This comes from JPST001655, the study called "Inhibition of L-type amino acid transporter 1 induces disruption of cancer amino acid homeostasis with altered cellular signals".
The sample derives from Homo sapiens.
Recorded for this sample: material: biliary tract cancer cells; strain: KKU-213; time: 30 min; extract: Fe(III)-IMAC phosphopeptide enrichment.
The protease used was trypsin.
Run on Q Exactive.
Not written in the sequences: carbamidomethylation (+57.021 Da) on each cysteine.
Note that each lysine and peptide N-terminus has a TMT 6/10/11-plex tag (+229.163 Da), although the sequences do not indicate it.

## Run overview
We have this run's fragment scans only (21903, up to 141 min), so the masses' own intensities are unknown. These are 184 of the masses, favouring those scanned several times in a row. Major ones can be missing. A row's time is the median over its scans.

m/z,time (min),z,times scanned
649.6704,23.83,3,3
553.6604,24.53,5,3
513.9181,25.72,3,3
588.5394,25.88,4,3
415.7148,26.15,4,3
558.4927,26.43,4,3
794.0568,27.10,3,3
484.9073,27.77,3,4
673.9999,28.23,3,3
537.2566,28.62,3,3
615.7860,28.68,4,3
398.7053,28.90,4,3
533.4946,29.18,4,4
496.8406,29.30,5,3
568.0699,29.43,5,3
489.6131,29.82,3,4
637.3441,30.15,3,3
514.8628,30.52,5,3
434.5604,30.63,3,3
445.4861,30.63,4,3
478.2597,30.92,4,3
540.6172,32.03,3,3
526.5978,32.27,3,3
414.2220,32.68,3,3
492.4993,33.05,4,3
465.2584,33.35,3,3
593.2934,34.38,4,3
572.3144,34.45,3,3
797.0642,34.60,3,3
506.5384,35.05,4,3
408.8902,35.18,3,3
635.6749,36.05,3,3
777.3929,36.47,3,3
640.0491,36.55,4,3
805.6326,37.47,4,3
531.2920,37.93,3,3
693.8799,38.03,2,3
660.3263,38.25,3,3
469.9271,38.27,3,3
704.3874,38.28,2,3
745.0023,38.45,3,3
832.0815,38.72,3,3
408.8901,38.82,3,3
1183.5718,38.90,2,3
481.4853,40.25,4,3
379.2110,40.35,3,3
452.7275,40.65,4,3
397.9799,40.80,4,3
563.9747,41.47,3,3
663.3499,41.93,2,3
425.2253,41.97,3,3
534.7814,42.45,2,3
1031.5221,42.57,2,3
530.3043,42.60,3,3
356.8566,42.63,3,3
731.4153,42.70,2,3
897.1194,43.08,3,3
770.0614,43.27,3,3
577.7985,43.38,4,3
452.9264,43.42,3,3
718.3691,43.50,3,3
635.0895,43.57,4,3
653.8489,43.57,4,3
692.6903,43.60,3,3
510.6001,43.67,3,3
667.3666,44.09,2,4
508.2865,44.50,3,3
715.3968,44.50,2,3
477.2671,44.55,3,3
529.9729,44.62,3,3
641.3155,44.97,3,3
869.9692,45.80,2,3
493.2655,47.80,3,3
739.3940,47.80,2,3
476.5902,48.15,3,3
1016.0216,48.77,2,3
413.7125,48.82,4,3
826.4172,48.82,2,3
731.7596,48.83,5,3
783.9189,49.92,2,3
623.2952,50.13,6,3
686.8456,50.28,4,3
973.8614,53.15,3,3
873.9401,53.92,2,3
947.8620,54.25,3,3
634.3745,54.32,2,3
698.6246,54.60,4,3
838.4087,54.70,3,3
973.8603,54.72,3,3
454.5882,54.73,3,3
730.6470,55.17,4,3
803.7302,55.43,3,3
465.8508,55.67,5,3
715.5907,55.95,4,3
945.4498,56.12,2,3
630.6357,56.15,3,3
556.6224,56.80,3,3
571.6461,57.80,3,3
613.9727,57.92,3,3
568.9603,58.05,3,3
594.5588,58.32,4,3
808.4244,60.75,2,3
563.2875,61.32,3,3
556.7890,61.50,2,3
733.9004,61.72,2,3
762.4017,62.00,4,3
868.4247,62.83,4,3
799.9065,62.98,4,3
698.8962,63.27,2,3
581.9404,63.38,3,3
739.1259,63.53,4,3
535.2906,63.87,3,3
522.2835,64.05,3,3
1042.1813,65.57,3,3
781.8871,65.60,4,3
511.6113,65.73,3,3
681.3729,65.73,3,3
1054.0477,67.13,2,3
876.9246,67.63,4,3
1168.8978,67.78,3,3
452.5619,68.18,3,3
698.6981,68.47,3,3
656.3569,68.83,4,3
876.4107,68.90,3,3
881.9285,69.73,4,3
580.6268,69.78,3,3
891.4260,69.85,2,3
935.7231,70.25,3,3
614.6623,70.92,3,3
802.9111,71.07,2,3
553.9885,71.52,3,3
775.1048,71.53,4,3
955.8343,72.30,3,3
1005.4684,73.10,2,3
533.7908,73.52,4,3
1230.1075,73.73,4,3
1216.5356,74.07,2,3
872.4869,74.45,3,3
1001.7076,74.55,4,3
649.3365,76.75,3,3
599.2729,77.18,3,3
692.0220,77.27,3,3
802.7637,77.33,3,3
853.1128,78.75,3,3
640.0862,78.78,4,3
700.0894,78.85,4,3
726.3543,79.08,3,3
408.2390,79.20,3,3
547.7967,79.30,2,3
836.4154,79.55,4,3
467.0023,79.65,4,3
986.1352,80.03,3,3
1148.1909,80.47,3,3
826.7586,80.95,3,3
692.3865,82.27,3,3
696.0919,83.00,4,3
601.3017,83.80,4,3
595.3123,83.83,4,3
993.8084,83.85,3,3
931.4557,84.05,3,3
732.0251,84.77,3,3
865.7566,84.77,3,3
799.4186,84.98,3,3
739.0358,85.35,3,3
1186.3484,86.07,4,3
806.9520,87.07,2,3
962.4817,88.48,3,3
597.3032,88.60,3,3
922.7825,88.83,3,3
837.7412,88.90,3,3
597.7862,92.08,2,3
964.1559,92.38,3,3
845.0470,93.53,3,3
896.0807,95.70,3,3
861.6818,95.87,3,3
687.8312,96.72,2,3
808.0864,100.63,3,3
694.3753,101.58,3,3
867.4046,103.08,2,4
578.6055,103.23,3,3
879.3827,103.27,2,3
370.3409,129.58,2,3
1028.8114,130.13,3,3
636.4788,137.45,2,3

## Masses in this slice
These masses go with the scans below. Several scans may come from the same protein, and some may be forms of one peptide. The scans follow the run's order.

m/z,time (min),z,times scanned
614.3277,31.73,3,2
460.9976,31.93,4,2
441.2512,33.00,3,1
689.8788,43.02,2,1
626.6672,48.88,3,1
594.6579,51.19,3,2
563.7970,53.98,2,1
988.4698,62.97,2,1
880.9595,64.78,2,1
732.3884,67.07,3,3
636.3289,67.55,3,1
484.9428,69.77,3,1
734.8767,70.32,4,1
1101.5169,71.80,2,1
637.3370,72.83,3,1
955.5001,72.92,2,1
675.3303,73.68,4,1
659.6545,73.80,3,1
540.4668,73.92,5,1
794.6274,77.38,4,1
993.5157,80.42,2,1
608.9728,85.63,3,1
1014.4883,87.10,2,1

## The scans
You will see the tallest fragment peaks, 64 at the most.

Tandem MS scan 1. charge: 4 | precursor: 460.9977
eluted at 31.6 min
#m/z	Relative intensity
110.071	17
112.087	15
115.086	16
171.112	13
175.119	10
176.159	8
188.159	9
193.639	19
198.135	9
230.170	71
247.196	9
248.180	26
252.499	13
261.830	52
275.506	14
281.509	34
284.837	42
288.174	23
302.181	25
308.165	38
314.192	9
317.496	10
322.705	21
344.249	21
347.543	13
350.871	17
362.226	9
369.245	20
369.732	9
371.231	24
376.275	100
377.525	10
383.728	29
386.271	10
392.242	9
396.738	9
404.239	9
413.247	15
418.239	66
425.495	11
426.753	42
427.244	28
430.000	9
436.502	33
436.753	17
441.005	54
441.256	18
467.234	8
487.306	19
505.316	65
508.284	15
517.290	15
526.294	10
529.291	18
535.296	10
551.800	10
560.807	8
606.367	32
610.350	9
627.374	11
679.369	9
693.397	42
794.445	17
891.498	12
Top hit: RPSGRS[Phospho]PTSTEK - 99%
Peak assignments:
  376.275 y1
  505.316 y2
  606.367 y3
  693.397 y4
  794.445 y5
  891.498 y6
  386.271 b1
  193.639 b1++
  627.374 b4
  314.192 b4++
  392.242 b5++
  261.830 b5+++
  317.496 b6+++
  487.306 y2-H2O
  679.369 y11-H3PO4++
  610.350 b4-NH3
  383.728 b5-NH3++
  426.753 b6-H3PO4++
  436.502 precursor-H3PO4++++
  112.087 imm R-NH3
  230.170 tag ion
  436.753 precursor-H3PO4++++ iso1

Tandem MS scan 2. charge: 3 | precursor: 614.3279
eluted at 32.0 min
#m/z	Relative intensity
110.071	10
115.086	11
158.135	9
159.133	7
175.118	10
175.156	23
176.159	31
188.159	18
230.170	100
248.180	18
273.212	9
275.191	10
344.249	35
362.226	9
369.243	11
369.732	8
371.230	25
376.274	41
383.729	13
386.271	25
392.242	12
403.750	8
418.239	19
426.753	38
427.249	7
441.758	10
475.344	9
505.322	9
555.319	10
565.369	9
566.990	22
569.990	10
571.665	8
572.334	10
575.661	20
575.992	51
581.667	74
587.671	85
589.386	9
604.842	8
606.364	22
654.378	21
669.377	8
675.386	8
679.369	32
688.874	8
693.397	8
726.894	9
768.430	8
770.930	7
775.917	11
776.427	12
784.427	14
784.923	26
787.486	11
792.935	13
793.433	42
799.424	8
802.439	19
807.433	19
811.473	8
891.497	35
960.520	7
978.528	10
Same neutral mass as scan 1, in a different charge state and at about the same time. The peaks in common include that scan's b1, b5++, y1, y2, y3, y4 and y6.
Top hit: RPSGRS[Phospho]PTSTEK - 98%
Peak assignments:
  376.274 y1
  505.322 y2
  606.364 y3
  693.397 y4
  891.497 y6
  386.271 b1
  392.242 b5++
  675.386 y4-H2O
  776.427 y5-H2O
  960.520 y7-H3PO4
  679.369 y11-H3PO4++
  383.729 b5-NH3++
  426.753 b6-H3PO4++
  581.667 precursor-H3PO4+++
  230.170 tag ion

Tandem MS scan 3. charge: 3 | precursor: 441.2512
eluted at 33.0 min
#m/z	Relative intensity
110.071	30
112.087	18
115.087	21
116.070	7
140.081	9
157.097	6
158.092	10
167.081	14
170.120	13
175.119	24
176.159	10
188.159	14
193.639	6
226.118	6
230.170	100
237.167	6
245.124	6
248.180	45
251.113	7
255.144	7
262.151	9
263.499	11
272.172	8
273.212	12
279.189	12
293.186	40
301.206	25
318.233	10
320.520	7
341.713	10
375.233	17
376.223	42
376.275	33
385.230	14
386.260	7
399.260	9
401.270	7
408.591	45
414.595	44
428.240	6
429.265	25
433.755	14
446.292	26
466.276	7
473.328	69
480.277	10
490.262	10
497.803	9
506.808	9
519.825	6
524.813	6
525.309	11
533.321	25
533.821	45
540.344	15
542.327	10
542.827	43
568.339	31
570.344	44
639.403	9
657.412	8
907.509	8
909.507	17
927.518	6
Top hit: AQRPS[Phospho]PK - 99%
Peak assignments:
  376.275 y1
  473.328 y2
  237.167 y2++
  301.206 b1
  429.265 b2
  293.186 b3++
  341.713 b4++
  639.403 y4-H3PO4
  568.339 b3-NH3
  376.223 b5-H3PO4++
  273.212 a1
  401.270 a2
  408.591 precursor-H3PO4+++
  112.087 imm R-NH3
  230.170 tag ion

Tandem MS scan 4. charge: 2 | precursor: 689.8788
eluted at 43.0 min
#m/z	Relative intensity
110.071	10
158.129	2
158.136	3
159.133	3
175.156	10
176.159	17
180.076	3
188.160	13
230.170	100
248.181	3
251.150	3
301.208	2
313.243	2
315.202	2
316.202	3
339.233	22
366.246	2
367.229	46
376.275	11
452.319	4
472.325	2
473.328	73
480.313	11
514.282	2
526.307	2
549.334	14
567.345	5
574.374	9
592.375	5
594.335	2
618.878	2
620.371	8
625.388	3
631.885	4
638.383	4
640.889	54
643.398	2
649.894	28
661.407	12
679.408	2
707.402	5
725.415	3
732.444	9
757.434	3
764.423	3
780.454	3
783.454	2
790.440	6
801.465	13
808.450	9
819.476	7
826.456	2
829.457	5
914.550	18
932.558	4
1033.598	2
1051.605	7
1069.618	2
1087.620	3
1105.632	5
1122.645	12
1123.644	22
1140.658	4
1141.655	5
Top hit: HLS[Phospho]ASTPK - 75% or HLSAS[Phospho]TPK - 15% or HLSAST[Phospho]PK - 10%
Peak assignments for the leading candidate:
  376.275 y1
  473.328 y2
  574.374 y3
  661.407 y4
  732.444 y5
  367.229 b1
  480.313 b2
  643.398 y4-H2O
  801.465 y6-H3PO4
  914.550 y7-H3PO4
  549.334 b3-H3PO4
  620.371 b4-H3PO4
  707.402 b5-H3PO4
  808.450 b6-H3PO4
  339.233 a1
  452.319 a2
  640.889 precursor-H3PO4++
  110.071 imm H
  230.170 tag ion

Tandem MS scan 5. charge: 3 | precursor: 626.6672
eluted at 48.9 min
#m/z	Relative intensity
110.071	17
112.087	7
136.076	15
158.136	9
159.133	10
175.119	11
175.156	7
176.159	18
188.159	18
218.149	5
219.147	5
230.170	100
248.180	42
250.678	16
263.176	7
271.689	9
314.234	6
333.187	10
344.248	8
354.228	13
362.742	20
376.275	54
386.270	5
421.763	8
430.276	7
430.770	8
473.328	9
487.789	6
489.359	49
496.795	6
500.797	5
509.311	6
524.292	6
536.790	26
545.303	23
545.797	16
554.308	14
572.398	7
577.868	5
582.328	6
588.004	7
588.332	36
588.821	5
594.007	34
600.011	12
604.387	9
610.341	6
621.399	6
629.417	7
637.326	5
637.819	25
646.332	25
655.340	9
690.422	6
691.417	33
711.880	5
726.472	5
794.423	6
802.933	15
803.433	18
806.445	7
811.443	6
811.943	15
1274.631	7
Top hit: RRLS[Phospho]YSDSDLK - 95% or RRLSYS[Phospho]DSDLK - 5%
Peak assignments for the leading candidate:
  376.275 y1
  489.359 y2
  604.387 y3
  691.417 y4
  806.445 y5
  386.270 b1
  271.689 b2++
  263.176 b2-NH3++
  362.742 b4-H3PO4++
  487.789 b6-H3PO4++
  545.303 b7-H3PO4++
  588.821 b8-H3PO4++
  646.332 b9-H3PO4++
  594.007 precursor-H3PO4+++
  112.087 imm R-NH3
  136.076 imm Y
  230.170 tag ion

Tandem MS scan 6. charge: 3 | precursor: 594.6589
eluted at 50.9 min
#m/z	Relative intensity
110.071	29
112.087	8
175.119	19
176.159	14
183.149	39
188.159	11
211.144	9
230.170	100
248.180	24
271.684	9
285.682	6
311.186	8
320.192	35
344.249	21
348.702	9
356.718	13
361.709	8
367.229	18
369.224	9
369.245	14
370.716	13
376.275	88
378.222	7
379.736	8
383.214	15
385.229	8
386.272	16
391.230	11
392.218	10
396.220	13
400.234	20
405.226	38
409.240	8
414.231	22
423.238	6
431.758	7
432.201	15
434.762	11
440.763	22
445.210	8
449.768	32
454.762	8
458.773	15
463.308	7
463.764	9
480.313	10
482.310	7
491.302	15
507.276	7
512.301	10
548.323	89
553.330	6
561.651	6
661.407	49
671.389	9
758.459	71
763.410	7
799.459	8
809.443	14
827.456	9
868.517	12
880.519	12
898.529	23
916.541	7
Top hit: RPSS[Phospho]TSVPLGDK - 90%
Peak assignments:
  376.275 y1
  491.302 y2
  548.323 y3
  661.407 y4
  758.459 y5
  379.736 y5++
  386.272 b1
  285.682 b3++
  553.330 b3-NH3
  320.192 b4-H3PO4++
  370.716 b5-H3PO4++
  827.456 b6-H3PO4
  414.231 b6-H3PO4++
  463.764 b7-H3PO4++
  112.087 imm R-NH3
  230.170 tag ion

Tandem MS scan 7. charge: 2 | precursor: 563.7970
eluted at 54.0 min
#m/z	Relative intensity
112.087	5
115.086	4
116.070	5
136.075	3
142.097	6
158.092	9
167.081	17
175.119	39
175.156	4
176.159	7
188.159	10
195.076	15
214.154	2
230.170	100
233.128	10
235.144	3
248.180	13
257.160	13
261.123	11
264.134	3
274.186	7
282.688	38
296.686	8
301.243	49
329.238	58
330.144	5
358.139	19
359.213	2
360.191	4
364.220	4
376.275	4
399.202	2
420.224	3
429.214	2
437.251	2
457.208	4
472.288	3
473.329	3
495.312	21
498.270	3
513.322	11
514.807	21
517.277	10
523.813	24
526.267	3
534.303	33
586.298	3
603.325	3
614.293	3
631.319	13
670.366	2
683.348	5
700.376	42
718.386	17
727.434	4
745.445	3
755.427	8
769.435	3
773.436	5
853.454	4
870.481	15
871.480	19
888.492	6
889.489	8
Top hit: VPS[Phospho]PYVR - 99%
Peak assignments:
  175.119 y1
  274.186 y2
  437.251 y3
  534.303 y4
  329.238 b1
  158.092 y1-NH3
  257.160 y2-NH3
  420.224 y3-NH3
  517.277 y4-NH3
  603.325 y5-H3PO4
  700.376 y6-H3PO4
  495.312 b3-H3PO4
  755.427 b5-H3PO4
  301.243 a1
  514.807 precursor-H3PO4++
  233.128 int(PY-CO)
  261.123 int(PY)
  360.191 int(PYV)
  112.087 imm R-NH3
  136.075 imm Y
  230.170 tag ion

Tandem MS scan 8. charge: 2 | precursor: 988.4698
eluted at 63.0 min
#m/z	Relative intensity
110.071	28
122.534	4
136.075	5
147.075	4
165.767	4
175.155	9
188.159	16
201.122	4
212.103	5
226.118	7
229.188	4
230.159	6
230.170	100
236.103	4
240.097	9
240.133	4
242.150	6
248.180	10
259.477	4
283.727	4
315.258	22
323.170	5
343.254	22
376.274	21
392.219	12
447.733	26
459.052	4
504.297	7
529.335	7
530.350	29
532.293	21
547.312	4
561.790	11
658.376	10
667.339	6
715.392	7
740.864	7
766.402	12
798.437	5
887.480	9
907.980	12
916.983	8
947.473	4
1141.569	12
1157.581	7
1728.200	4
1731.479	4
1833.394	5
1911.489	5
Top hit: IWEGM[Oxidation]ESSGGS[Phospho]PGK - 70% or IWEGM[Oxidation]ES[Phospho]SGGSPGK - 15% or IWEGM[Oxidation]ESS[Phospho]GGSPGK - 15%
Peak assignments for the leading candidate:
  376.274 y1
  530.350 y3
  343.254 b1
  529.335 b2
  658.376 b3
  715.392 b4
  887.480 y8-H3PO4
  798.437 b5-CH4SO
  315.258 a1
  230.170 tag ion

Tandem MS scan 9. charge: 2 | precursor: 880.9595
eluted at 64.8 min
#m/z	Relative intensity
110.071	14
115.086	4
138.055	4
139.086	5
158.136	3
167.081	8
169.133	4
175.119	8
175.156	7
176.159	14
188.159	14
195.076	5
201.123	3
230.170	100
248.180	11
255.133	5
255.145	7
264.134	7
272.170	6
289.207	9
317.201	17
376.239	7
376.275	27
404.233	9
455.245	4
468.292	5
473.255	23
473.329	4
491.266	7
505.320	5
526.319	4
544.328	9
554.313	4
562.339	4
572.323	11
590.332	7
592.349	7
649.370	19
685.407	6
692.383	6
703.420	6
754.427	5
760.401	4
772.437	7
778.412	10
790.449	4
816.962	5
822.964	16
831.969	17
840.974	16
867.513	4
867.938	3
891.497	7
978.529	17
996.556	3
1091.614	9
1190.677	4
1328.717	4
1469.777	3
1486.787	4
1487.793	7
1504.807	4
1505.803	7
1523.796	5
Top hit: SSS[Phospho]VLSLEGSEK - 90% or SSSVLS[Phospho]LEGSEK - 10%
Peak assignments for the leading candidate:
  376.275 y1
  505.320 y2
  592.349 y3
  649.370 y4
  778.412 y5
  891.497 y6
  978.529 y7
  1091.614 y8
  1190.677 y9
  317.201 b1
  404.233 b2
  760.401 y5-H2O
  473.255 b3-H3PO4
  572.323 b4-H3PO4
  685.407 b5-H3PO4
  772.437 b6-H3PO4
  289.207 a1
  376.239 a2
  831.969 precursor-H3PO4++
  230.170 tag ion

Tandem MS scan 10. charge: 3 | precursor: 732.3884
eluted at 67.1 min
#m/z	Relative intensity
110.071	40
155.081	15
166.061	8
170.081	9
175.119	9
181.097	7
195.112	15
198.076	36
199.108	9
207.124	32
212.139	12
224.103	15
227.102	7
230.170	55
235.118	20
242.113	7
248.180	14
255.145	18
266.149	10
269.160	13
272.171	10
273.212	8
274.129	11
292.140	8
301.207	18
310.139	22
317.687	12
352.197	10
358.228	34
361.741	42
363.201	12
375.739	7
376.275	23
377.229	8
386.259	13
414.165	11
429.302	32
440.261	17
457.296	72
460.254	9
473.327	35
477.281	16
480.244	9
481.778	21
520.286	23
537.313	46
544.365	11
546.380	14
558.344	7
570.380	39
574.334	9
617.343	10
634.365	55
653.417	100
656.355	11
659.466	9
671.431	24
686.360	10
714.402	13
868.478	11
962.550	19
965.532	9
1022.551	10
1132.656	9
Top hit: AGVLT[Phospho]PPDLGPHPPPPAPR - 99%
Peak assignments:
  175.119 y1
  272.171 y2
  440.261 y4
  537.313 y5
  269.160 y5++
  634.365 y6
  317.687 y6++
  868.478 y8
  965.532 y9
  1022.551 y10
  301.207 b1
  358.228 b2
  457.296 b3
  570.380 b4
  255.145 y2-NH3
  520.286 y5-NH3
  617.343 y6-NH3
  653.417 b5-H3PO4
  962.550 b8-H3PO4
  1132.656 b10-H3PO4
  273.212 a1
  429.302 a3
  155.081 int(GP)
  195.112 int(PP)
  207.124 int(PH-CO)
  235.118 int(PH)
  266.149 int(PPA)
  292.140 int(GPH)
  310.139 int(PPD)
  363.201 int(PPPA)
  460.254 int(PPPPA)
  480.244 int(PPDLG)
  110.071 imm H
  230.170 tag ion

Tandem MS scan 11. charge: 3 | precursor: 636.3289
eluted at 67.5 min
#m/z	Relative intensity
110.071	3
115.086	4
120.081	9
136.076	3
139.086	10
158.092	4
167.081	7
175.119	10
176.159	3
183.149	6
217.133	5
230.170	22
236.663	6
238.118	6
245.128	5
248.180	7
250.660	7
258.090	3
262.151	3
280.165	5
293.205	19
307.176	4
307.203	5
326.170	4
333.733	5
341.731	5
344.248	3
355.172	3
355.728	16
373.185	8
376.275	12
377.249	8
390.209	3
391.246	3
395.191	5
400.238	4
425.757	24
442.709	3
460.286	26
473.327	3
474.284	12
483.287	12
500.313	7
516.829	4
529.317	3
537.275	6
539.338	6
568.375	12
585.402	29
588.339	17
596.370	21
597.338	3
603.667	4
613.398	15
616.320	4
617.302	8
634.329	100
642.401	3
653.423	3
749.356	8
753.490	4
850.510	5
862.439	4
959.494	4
Top hit: RGGIPAS[Phospho]PIDPFQSR - 99%
Peak assignments:
  175.119 y1
  262.151 y2
  390.209 y3
  537.275 y4
  634.329 y5
  749.356 y6
  862.439 y7
  959.494 y8
  500.313 b3
  250.660 b3++
  613.398 b4
  307.203 b4++
  355.728 b5++
  391.246 b6++
  158.092 y1-NH3
  373.185 y3-NH3
  616.320 y5-H2O
  617.302 y5-NH3
  483.287 b3-NH3
  596.370 b4-NH3
  850.510 b7-H3PO4
  425.757 b7-H3PO4++
  474.284 b8-H3PO4++
  588.339 b10-H3PO4++
  585.402 a4
  603.667 precursor-H3PO4+++
  217.133 int(PF-CO)
  245.128 int(PF)
  326.170 int(PID)
  120.081 imm F
  230.170 tag ion

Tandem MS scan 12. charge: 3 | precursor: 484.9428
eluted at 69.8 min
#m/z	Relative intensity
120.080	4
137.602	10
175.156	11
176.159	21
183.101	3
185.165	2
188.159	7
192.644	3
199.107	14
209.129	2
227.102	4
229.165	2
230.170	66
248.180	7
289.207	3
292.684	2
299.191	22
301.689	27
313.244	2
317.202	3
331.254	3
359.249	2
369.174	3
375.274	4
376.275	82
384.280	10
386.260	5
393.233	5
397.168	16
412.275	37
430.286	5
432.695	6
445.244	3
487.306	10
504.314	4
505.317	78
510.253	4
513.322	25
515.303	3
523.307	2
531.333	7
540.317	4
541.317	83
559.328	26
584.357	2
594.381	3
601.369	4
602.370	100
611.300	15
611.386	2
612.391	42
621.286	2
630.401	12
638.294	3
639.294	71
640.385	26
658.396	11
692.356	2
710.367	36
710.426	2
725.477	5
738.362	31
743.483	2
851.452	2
Top hit: S[Phospho]LEVIPEK - 99%
Peak assignments:
  376.275 y1
  505.317 y2
  602.370 y3
  301.689 y3++
  397.168 b1
  510.253 b2
  639.294 b3
  738.362 b4
  851.452 b5
  359.249 y1-NH3
  487.306 y2-H2O
  584.357 y3-H2O
  292.684 y3-H2O++
  412.275 b2-H3PO4
  541.317 b3-H3PO4
  621.286 b3-H2O
  640.385 b4-H3PO4
  369.174 a1
  611.300 a3
  710.367 a4
  199.107 int(PE-CO)
  227.102 int(PE)
  230.170 tag ion

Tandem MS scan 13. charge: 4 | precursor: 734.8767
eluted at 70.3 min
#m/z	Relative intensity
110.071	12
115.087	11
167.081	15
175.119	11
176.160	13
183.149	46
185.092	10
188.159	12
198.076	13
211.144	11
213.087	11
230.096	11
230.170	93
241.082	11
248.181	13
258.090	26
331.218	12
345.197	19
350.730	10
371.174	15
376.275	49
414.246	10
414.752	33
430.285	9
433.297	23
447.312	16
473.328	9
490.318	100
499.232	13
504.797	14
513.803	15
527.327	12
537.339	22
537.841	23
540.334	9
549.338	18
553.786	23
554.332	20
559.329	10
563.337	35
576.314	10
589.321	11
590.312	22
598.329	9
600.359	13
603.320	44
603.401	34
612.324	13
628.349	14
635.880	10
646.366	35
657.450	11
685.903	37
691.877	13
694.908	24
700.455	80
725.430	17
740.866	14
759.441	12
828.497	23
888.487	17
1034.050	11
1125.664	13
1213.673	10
Top hit: DGKS[Phospho]PTVPCLQEEAGEPLGGK - 90%
Peak assignments:
  376.275 y1
  433.297 y2
  490.318 y3
  603.401 y4
  700.455 y5
  350.730 y5++
  345.197 b1
  612.324 b7++
  740.866 b9++
  828.497 b4-H3PO4
  414.752 b4-H3PO4++
  513.803 b6-H3PO4++
  553.786 b6-H2O++
  1125.664 b7-H3PO4
  563.337 b7-H3PO4++
  603.320 b7-H2O++
  691.877 b9-H3PO4++
  183.149 int(PL-CO)
  211.144 int(PL)
  230.096 int(PC-CO)
  258.090 int(PC)
  371.174 int(PCL)
  499.232 int(PCLQ)
  230.170 tag ion

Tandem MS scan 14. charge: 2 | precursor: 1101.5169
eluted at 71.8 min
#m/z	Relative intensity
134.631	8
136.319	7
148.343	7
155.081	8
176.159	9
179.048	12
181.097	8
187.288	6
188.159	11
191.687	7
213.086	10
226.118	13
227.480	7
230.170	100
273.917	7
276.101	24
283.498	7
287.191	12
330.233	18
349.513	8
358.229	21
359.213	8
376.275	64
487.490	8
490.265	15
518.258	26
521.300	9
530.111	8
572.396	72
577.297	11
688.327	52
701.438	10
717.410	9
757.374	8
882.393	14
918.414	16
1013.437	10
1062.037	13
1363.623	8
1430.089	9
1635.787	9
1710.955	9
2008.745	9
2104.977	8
Top hit: GACST[Phospho]PDMPQFEPVK - 70% or GACS[Phospho]TPDMPQFEPVK - 20%
Peak assignments for the leading candidate:
  376.275 y1
  572.396 y3
  701.438 y4
  287.191 b1
  358.229 b2
  518.258 b3
  688.327 b5-H3PO4
  330.233 a2
  490.265 a3
  213.086 int(PD)
  226.118 int(PQ)
  230.170 tag ion

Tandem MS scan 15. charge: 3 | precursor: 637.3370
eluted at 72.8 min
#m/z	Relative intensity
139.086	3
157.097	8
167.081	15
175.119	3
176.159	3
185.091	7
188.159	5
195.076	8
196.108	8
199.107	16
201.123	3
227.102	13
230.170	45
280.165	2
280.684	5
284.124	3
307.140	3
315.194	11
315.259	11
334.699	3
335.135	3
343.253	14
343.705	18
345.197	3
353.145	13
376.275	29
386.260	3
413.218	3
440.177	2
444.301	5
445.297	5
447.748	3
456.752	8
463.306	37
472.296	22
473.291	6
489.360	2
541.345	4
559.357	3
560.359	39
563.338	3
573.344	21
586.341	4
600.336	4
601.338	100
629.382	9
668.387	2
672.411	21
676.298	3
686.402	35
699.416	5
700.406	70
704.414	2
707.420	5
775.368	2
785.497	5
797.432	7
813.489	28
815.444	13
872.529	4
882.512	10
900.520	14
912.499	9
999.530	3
Top hit: IEEVLSPEGS[Phospho]PSK - 99%
Peak assignments:
  376.275 y1
  463.306 y2
  560.359 y3
  280.684 y3++
  343.253 b1
  472.296 b2
  601.338 b3
  700.406 b4
  813.489 b5
  900.520 b6
  445.297 y2-H2O
  629.382 y4-H3PO4
  315.194 y4-H3PO4++
  686.402 y5-H3PO4
  343.705 y5-H3PO4++
  815.444 y6-H3PO4
  912.499 y7-H3PO4
  456.752 y7-H3PO4++
  999.530 y8-H3PO4
  775.368 y12-H2O++
  882.512 b6-H2O
  315.259 a1
  444.301 a2
  573.344 a3
  672.411 a4
  785.497 a5
  872.529 a6
  157.097 int(SP-CO)
  167.081 int(SP-H2O)
  185.091 int(SP)
  199.107 int(PE-CO)
  201.123 int(LS)
  227.102 int(PE)
  284.124 int(PEG)
  230.170 tag ion

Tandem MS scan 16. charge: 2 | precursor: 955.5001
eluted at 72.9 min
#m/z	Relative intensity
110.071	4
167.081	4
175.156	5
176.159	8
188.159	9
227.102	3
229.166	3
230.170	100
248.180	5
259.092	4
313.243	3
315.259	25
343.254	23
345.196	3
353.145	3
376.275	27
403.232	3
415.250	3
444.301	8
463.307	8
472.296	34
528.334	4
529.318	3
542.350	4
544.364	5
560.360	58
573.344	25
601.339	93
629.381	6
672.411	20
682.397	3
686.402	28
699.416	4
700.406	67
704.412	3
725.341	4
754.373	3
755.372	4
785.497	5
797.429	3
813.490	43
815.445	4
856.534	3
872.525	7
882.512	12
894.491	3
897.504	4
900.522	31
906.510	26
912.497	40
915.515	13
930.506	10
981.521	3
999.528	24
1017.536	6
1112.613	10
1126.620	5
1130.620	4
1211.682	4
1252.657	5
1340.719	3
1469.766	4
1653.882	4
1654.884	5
Same neutral mass as scan 15, at another charge and at about the same time. Shared peaks include that scan's b2, b3, b4, b5, b6, y1, y2 and y3.
Top hit: IEEVLSPEGS[Phospho]PSK - 99%
Peak assignments:
  376.275 y1
  463.307 y2
  560.360 y3
  343.254 b1
  472.296 b2
  601.339 b3
  700.406 b4
  813.490 b5
  900.522 b6
  1126.620 b8
  542.350 y3-H2O
  629.381 y4-H3PO4
  686.402 y5-H3PO4
  815.445 y6-H3PO4
  912.497 y7-H3PO4
  999.528 y8-H3PO4
  1112.613 y9-H3PO4
  1211.682 y10-H3PO4
  1340.719 y11-H3PO4
  1469.766 y12-H3PO4
  682.397 b4-H2O
  882.512 b6-H2O
  1252.657 b10-H3PO4
  315.259 a1
  444.301 a2
  573.344 a3
  672.411 a4
  785.497 a5
  872.525 a6
  906.510 precursor-H3PO4++
  227.102 int(PE)
  259.092 int(EE)
  230.170 tag ion

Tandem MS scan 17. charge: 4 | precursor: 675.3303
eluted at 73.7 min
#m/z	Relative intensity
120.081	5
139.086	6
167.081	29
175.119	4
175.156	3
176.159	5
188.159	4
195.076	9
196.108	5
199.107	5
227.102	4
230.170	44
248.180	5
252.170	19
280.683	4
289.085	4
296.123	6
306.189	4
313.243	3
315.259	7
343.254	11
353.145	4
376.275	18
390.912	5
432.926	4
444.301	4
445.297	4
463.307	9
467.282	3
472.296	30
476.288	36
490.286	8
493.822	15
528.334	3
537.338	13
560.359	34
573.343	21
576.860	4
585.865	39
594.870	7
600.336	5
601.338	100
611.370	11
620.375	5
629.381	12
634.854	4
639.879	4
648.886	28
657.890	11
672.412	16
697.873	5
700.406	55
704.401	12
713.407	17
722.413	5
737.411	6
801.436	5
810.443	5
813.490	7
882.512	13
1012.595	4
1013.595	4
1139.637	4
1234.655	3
Relative to scan 15, this peptide measures about 788.30 Da heavier. Recurring here: that scan's b2, b3, b4, b5, y1, y2, y3 and y3++.
Top hit: IEEVLS[Phospho]PEGS[Phospho]PSKS[Phospho]PSK - 98%
Peak assignments:
  376.275 y1
  463.307 y2
  560.359 y3
  280.683 y3++
  634.854 y7++
  343.254 b1
  472.296 b2
  601.338 b3
  700.406 b4
  813.490 b5
  445.297 y2-H2O
  629.381 y4-H3PO4
  493.822 y5-H3PO4++
  537.338 y6-H3PO4++
  585.865 y7-H3PO4++
  697.873 y9-H3PO4++
  882.512 b6-H3PO4
  315.259 a1
  444.301 a2
  573.343 a3
  672.412 a4
  199.107 int(PE-CO)
  227.102 int(PE)
  230.170 tag ion

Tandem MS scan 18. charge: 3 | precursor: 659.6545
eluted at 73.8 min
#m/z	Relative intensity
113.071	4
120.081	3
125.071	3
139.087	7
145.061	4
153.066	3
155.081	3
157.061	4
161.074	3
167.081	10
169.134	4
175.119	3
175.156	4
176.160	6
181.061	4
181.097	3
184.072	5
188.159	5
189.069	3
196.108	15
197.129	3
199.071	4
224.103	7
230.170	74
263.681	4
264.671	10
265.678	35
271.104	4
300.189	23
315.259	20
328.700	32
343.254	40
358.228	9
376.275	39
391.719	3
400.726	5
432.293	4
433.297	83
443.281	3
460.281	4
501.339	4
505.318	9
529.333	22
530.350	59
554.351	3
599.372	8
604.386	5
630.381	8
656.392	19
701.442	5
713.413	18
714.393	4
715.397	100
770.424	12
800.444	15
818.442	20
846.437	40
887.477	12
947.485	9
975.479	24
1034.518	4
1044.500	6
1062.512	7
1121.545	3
Top hit: IWEGM[Oxidation]ESSGGS[Phospho]PGK as its M+1 isotope - 75%
Peak assignments:
  376.275 y1
  433.297 y2
  530.350 y3
  265.678 y3++
  343.254 b1
  529.333 b2
  715.397 b4
  599.372 y4-H3PO4
  300.189 y4-H3PO4++
  656.392 y5-H3PO4
  328.700 y5-H3PO4++
  713.413 y6-H3PO4
  800.444 y7-H3PO4
  400.726 y7-H3PO4++
  887.477 y8-H3PO4
  315.259 a1
  501.339 a2
  630.381 a3
  145.061 int(SG)
  155.081 int(PG)
  230.170 tag ion

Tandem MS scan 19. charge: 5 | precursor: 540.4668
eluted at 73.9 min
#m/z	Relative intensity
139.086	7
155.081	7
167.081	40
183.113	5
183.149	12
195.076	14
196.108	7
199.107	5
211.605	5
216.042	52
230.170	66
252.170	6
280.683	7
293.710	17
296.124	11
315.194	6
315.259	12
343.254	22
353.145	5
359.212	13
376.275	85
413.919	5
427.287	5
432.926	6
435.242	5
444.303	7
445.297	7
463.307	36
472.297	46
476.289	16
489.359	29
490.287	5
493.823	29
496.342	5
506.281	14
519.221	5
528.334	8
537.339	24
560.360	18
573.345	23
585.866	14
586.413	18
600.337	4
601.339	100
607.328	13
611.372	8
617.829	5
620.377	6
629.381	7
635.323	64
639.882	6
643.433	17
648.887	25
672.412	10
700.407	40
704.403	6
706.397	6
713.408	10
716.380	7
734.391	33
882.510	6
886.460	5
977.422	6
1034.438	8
The same neutral mass as scan 17, at another charge and at about the same time. Shared peaks include that scan's b1, b2, b3, b4, y1, y2, y3 and y3++.
Top hit: IEEVLS[Phospho]PEGS[Phospho]PSKS[Phospho]PSK - 99%
Peak assignments:
  376.275 y1
  463.307 y2
  560.360 y3
  280.683 y3++
  343.254 b1
  472.297 b2
  601.339 b3
  700.407 b4
  445.297 y2-H2O
  629.381 y4-H3PO4
  315.194 y4-H3PO4++
  493.823 y5-H3PO4++
  537.339 y6-H3PO4++
  585.866 y7-H3PO4++
  882.510 b6-H3PO4
  315.259 a1
  444.303 a2
  573.345 a3
  672.412 a4
  230.170 tag ion

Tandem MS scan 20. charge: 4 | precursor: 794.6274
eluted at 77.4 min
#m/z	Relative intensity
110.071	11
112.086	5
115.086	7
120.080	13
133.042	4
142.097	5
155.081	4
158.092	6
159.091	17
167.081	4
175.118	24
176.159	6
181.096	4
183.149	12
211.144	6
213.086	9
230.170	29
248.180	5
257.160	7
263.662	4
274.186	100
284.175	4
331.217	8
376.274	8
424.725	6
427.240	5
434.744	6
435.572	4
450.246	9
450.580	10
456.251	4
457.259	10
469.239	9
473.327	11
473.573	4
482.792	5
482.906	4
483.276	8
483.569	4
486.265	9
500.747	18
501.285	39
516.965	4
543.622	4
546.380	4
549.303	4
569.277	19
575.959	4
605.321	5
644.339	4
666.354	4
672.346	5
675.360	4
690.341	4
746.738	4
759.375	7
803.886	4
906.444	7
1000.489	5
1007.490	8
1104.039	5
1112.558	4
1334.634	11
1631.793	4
Top hit: TTS[Phospho]PGGRPSARS[Phospho]PLSPTETFSWPDVR - 45% or TTS[Phospho]PGGRPSARSPLS[Phospho]PTETFSWPDVR - 30% or TT[Phospho]SPGGRPSARS[Phospho]PLSPTETFSWPDVR - 10% or TTS[Phospho]PGGRPS[Phospho]ARSPLSPTETFSWPDVR - 5%
Peak assignments for the leading candidate:
  175.118 y1
  274.186 y2
  486.265 y4
  672.346 y5
  759.375 y6
  906.444 y7
  1007.490 y8
  1334.634 y11
  1631.793 y14
  331.217 b1
  158.092 y1-NH3
  257.160 y2-NH3
  469.239 y4-NH3
  501.285 b3-H3PO4
  434.744 b7-H3PO4++
  483.276 b8-H3PO4++
  155.081 int(PG)
  183.149 int(PL-CO)
  211.144 int(PL)
  213.086 int(PD)
  112.086 imm R-NH3
  120.080 imm F
  159.091 imm W
  230.170 tag ion

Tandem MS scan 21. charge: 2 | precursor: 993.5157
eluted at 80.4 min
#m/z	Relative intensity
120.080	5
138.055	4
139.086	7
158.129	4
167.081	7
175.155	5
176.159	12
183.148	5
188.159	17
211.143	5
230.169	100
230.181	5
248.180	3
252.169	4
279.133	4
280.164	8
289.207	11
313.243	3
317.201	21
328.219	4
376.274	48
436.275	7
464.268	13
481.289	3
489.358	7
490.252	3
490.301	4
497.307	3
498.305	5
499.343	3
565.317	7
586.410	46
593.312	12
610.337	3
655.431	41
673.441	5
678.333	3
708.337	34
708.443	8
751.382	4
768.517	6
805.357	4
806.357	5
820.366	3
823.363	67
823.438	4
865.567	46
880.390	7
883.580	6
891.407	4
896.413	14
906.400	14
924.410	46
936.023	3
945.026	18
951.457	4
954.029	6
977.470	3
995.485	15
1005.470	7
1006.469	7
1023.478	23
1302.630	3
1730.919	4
Top hit: SFEDDTVPLS[Phospho]PLK - 99%
Peak assignments:
  376.274 y1
  489.358 y2
  586.410 y3
  317.201 b1
  464.268 b2
  593.312 b3
  708.337 b4
  823.363 b5
  924.410 b6
  1023.478 b7
  655.431 y4-H3PO4
  768.517 y5-H3PO4
  865.567 y6-H3PO4
  805.357 b5-H2O
  906.400 b6-H2O
  1005.470 b7-H2O
  1302.630 b10-H3PO4
  289.207 a1
  436.275 a2
  565.317 a3
  896.413 a6
  995.485 a7
  183.148 int(PL-CO)
  211.143 int(PL)
  120.080 imm F
  230.169 tag ion
  1006.469 b7-H2O iso1

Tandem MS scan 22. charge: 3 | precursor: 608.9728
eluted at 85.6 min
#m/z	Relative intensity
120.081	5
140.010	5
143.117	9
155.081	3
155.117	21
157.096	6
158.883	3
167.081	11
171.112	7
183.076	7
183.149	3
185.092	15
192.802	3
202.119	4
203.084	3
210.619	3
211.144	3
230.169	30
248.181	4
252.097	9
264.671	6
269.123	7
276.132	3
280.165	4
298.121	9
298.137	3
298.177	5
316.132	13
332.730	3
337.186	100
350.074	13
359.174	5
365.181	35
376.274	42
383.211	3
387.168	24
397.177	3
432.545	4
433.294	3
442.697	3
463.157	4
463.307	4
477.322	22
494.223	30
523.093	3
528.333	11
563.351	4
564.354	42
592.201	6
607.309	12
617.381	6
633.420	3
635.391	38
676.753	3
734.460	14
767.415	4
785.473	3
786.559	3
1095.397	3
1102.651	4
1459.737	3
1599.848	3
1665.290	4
Top hit: no peptide assigned

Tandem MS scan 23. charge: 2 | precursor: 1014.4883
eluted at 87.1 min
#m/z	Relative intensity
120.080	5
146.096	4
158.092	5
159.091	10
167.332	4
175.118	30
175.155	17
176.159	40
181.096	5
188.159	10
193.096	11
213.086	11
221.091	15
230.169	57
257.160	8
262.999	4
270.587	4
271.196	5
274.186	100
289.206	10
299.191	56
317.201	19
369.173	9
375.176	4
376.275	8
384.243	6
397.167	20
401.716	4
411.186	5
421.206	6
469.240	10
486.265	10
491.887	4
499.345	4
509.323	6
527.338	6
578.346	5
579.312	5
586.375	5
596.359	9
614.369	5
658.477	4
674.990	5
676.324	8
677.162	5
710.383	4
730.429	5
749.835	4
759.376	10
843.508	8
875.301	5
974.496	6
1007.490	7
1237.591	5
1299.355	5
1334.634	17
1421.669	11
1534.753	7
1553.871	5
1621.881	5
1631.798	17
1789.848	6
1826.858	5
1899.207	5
Top hit: S[Phospho]PLSPTETFSWPDVR - 99%
Peak assignments:
  175.118 y1
  274.186 y2
  486.265 y4
  759.376 y6
  1007.490 y8
  1237.591 y10
  1334.634 y11
  1421.669 y12
  1534.753 y13
  1631.798 y14
  397.167 b1
  158.092 y1-NH3
  257.160 y2-NH3
  469.240 y4-NH3
  509.323 b3-H3PO4
  596.359 b4-H3PO4
  676.324 b4-H2O
  369.173 a1
  579.312 a3
  213.086 int(PD)
  120.080 imm F
  159.091 imm W
  230.169 tag ion

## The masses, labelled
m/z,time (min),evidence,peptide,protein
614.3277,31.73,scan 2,RPSGRS[Phospho]PTSTEK,PLEKHG3
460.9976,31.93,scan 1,RPSGRS[Phospho]PTSTEK,PLEKHG3
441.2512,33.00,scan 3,AQRPS[Phospho]PK,CIC
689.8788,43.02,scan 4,HLS[Phospho]ASTPK (site uncertain),CIC
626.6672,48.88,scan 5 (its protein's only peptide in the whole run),RRLS[Phospho]YSDSDLK (site uncertain),PTPDC1 (rests on one peptide)
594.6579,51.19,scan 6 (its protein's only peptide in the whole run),RPSS[Phospho]TSVPLGDK,NDE1 (rests on one peptide)
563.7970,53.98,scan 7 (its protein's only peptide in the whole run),VPS[Phospho]PYVR,AUTS2 (rests on one peptide)
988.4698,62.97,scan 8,IWEGM[Oxidation]ESSGGS[Phospho]PGK (site uncertain),PLEKHG3
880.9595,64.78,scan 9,SSS[Phospho]VLSLEGSEK (site uncertain),PLEKHG3
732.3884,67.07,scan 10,AGVLT[Phospho]PPDLGPHPPPPAPR,CIC
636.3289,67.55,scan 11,RGGIPAS[Phospho]PIDPFQSR,TRIM47
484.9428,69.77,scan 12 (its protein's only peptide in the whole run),S[Phospho]LEVIPEK,PLCL2 (rests on one peptide)
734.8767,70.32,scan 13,DGKS[Phospho]PTVPCLQEEAGEPLGGK,PLEKHG3
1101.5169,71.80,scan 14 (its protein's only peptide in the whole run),GACST[Phospho]PDMPQFEPVK (site uncertain),EPB41L1 (rests on one peptide)
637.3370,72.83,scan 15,IEEVLSPEGS[Phospho]PSK,ADD3
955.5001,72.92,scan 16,IEEVLSPEGS[Phospho]PSK,ADD3
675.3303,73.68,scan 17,IEEVLS[Phospho]PEGS[Phospho]PSKS[Phospho]PSK,ADD3
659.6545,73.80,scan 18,IWEGM[Oxidation]ESSGGS[Phospho]PGK as its M+1 isotope (uncertain),"PLEKHG3, if the peptide is right"
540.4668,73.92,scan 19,IEEVLS[Phospho]PEGS[Phospho]PSKS[Phospho]PSK,ADD3
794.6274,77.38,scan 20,TTS[Phospho]PGGRPSARS[Phospho]PLSPTETFSWPDVR (site uncertain),PLEKHG3
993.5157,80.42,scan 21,SFEDDTVPLS[Phospho]PLK,ADD3
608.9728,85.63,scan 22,unknown,-
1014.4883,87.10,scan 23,S[Phospho]PLSPTETFSWPDVR,PLEKHG3

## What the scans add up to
- Scans 1, 2, 8, 9, 13, 20 and 23: 6 peptides of Pleckstrin homology domain-containing family G member 3 (PLEKHG3, A1L390). These scans cover residues 483-494, 638-649, 817-830, 959-979 and 1026-1051 of its 1219 residues. Scan 18 may belong here too.
- Scans 3, 4 and 10: 3 peptides of Protein capicua homolog (CIC, Q96RK0). These scans cover residues 662-688 and 2078-2084 of its 2517 residues.
- Scans 15, 16, 17, 19 and 21: 3 peptides of Gamma-adducin (ADD3, Q9UEY8). These scans cover residues 414-426 and 668-684 of its 706 residues.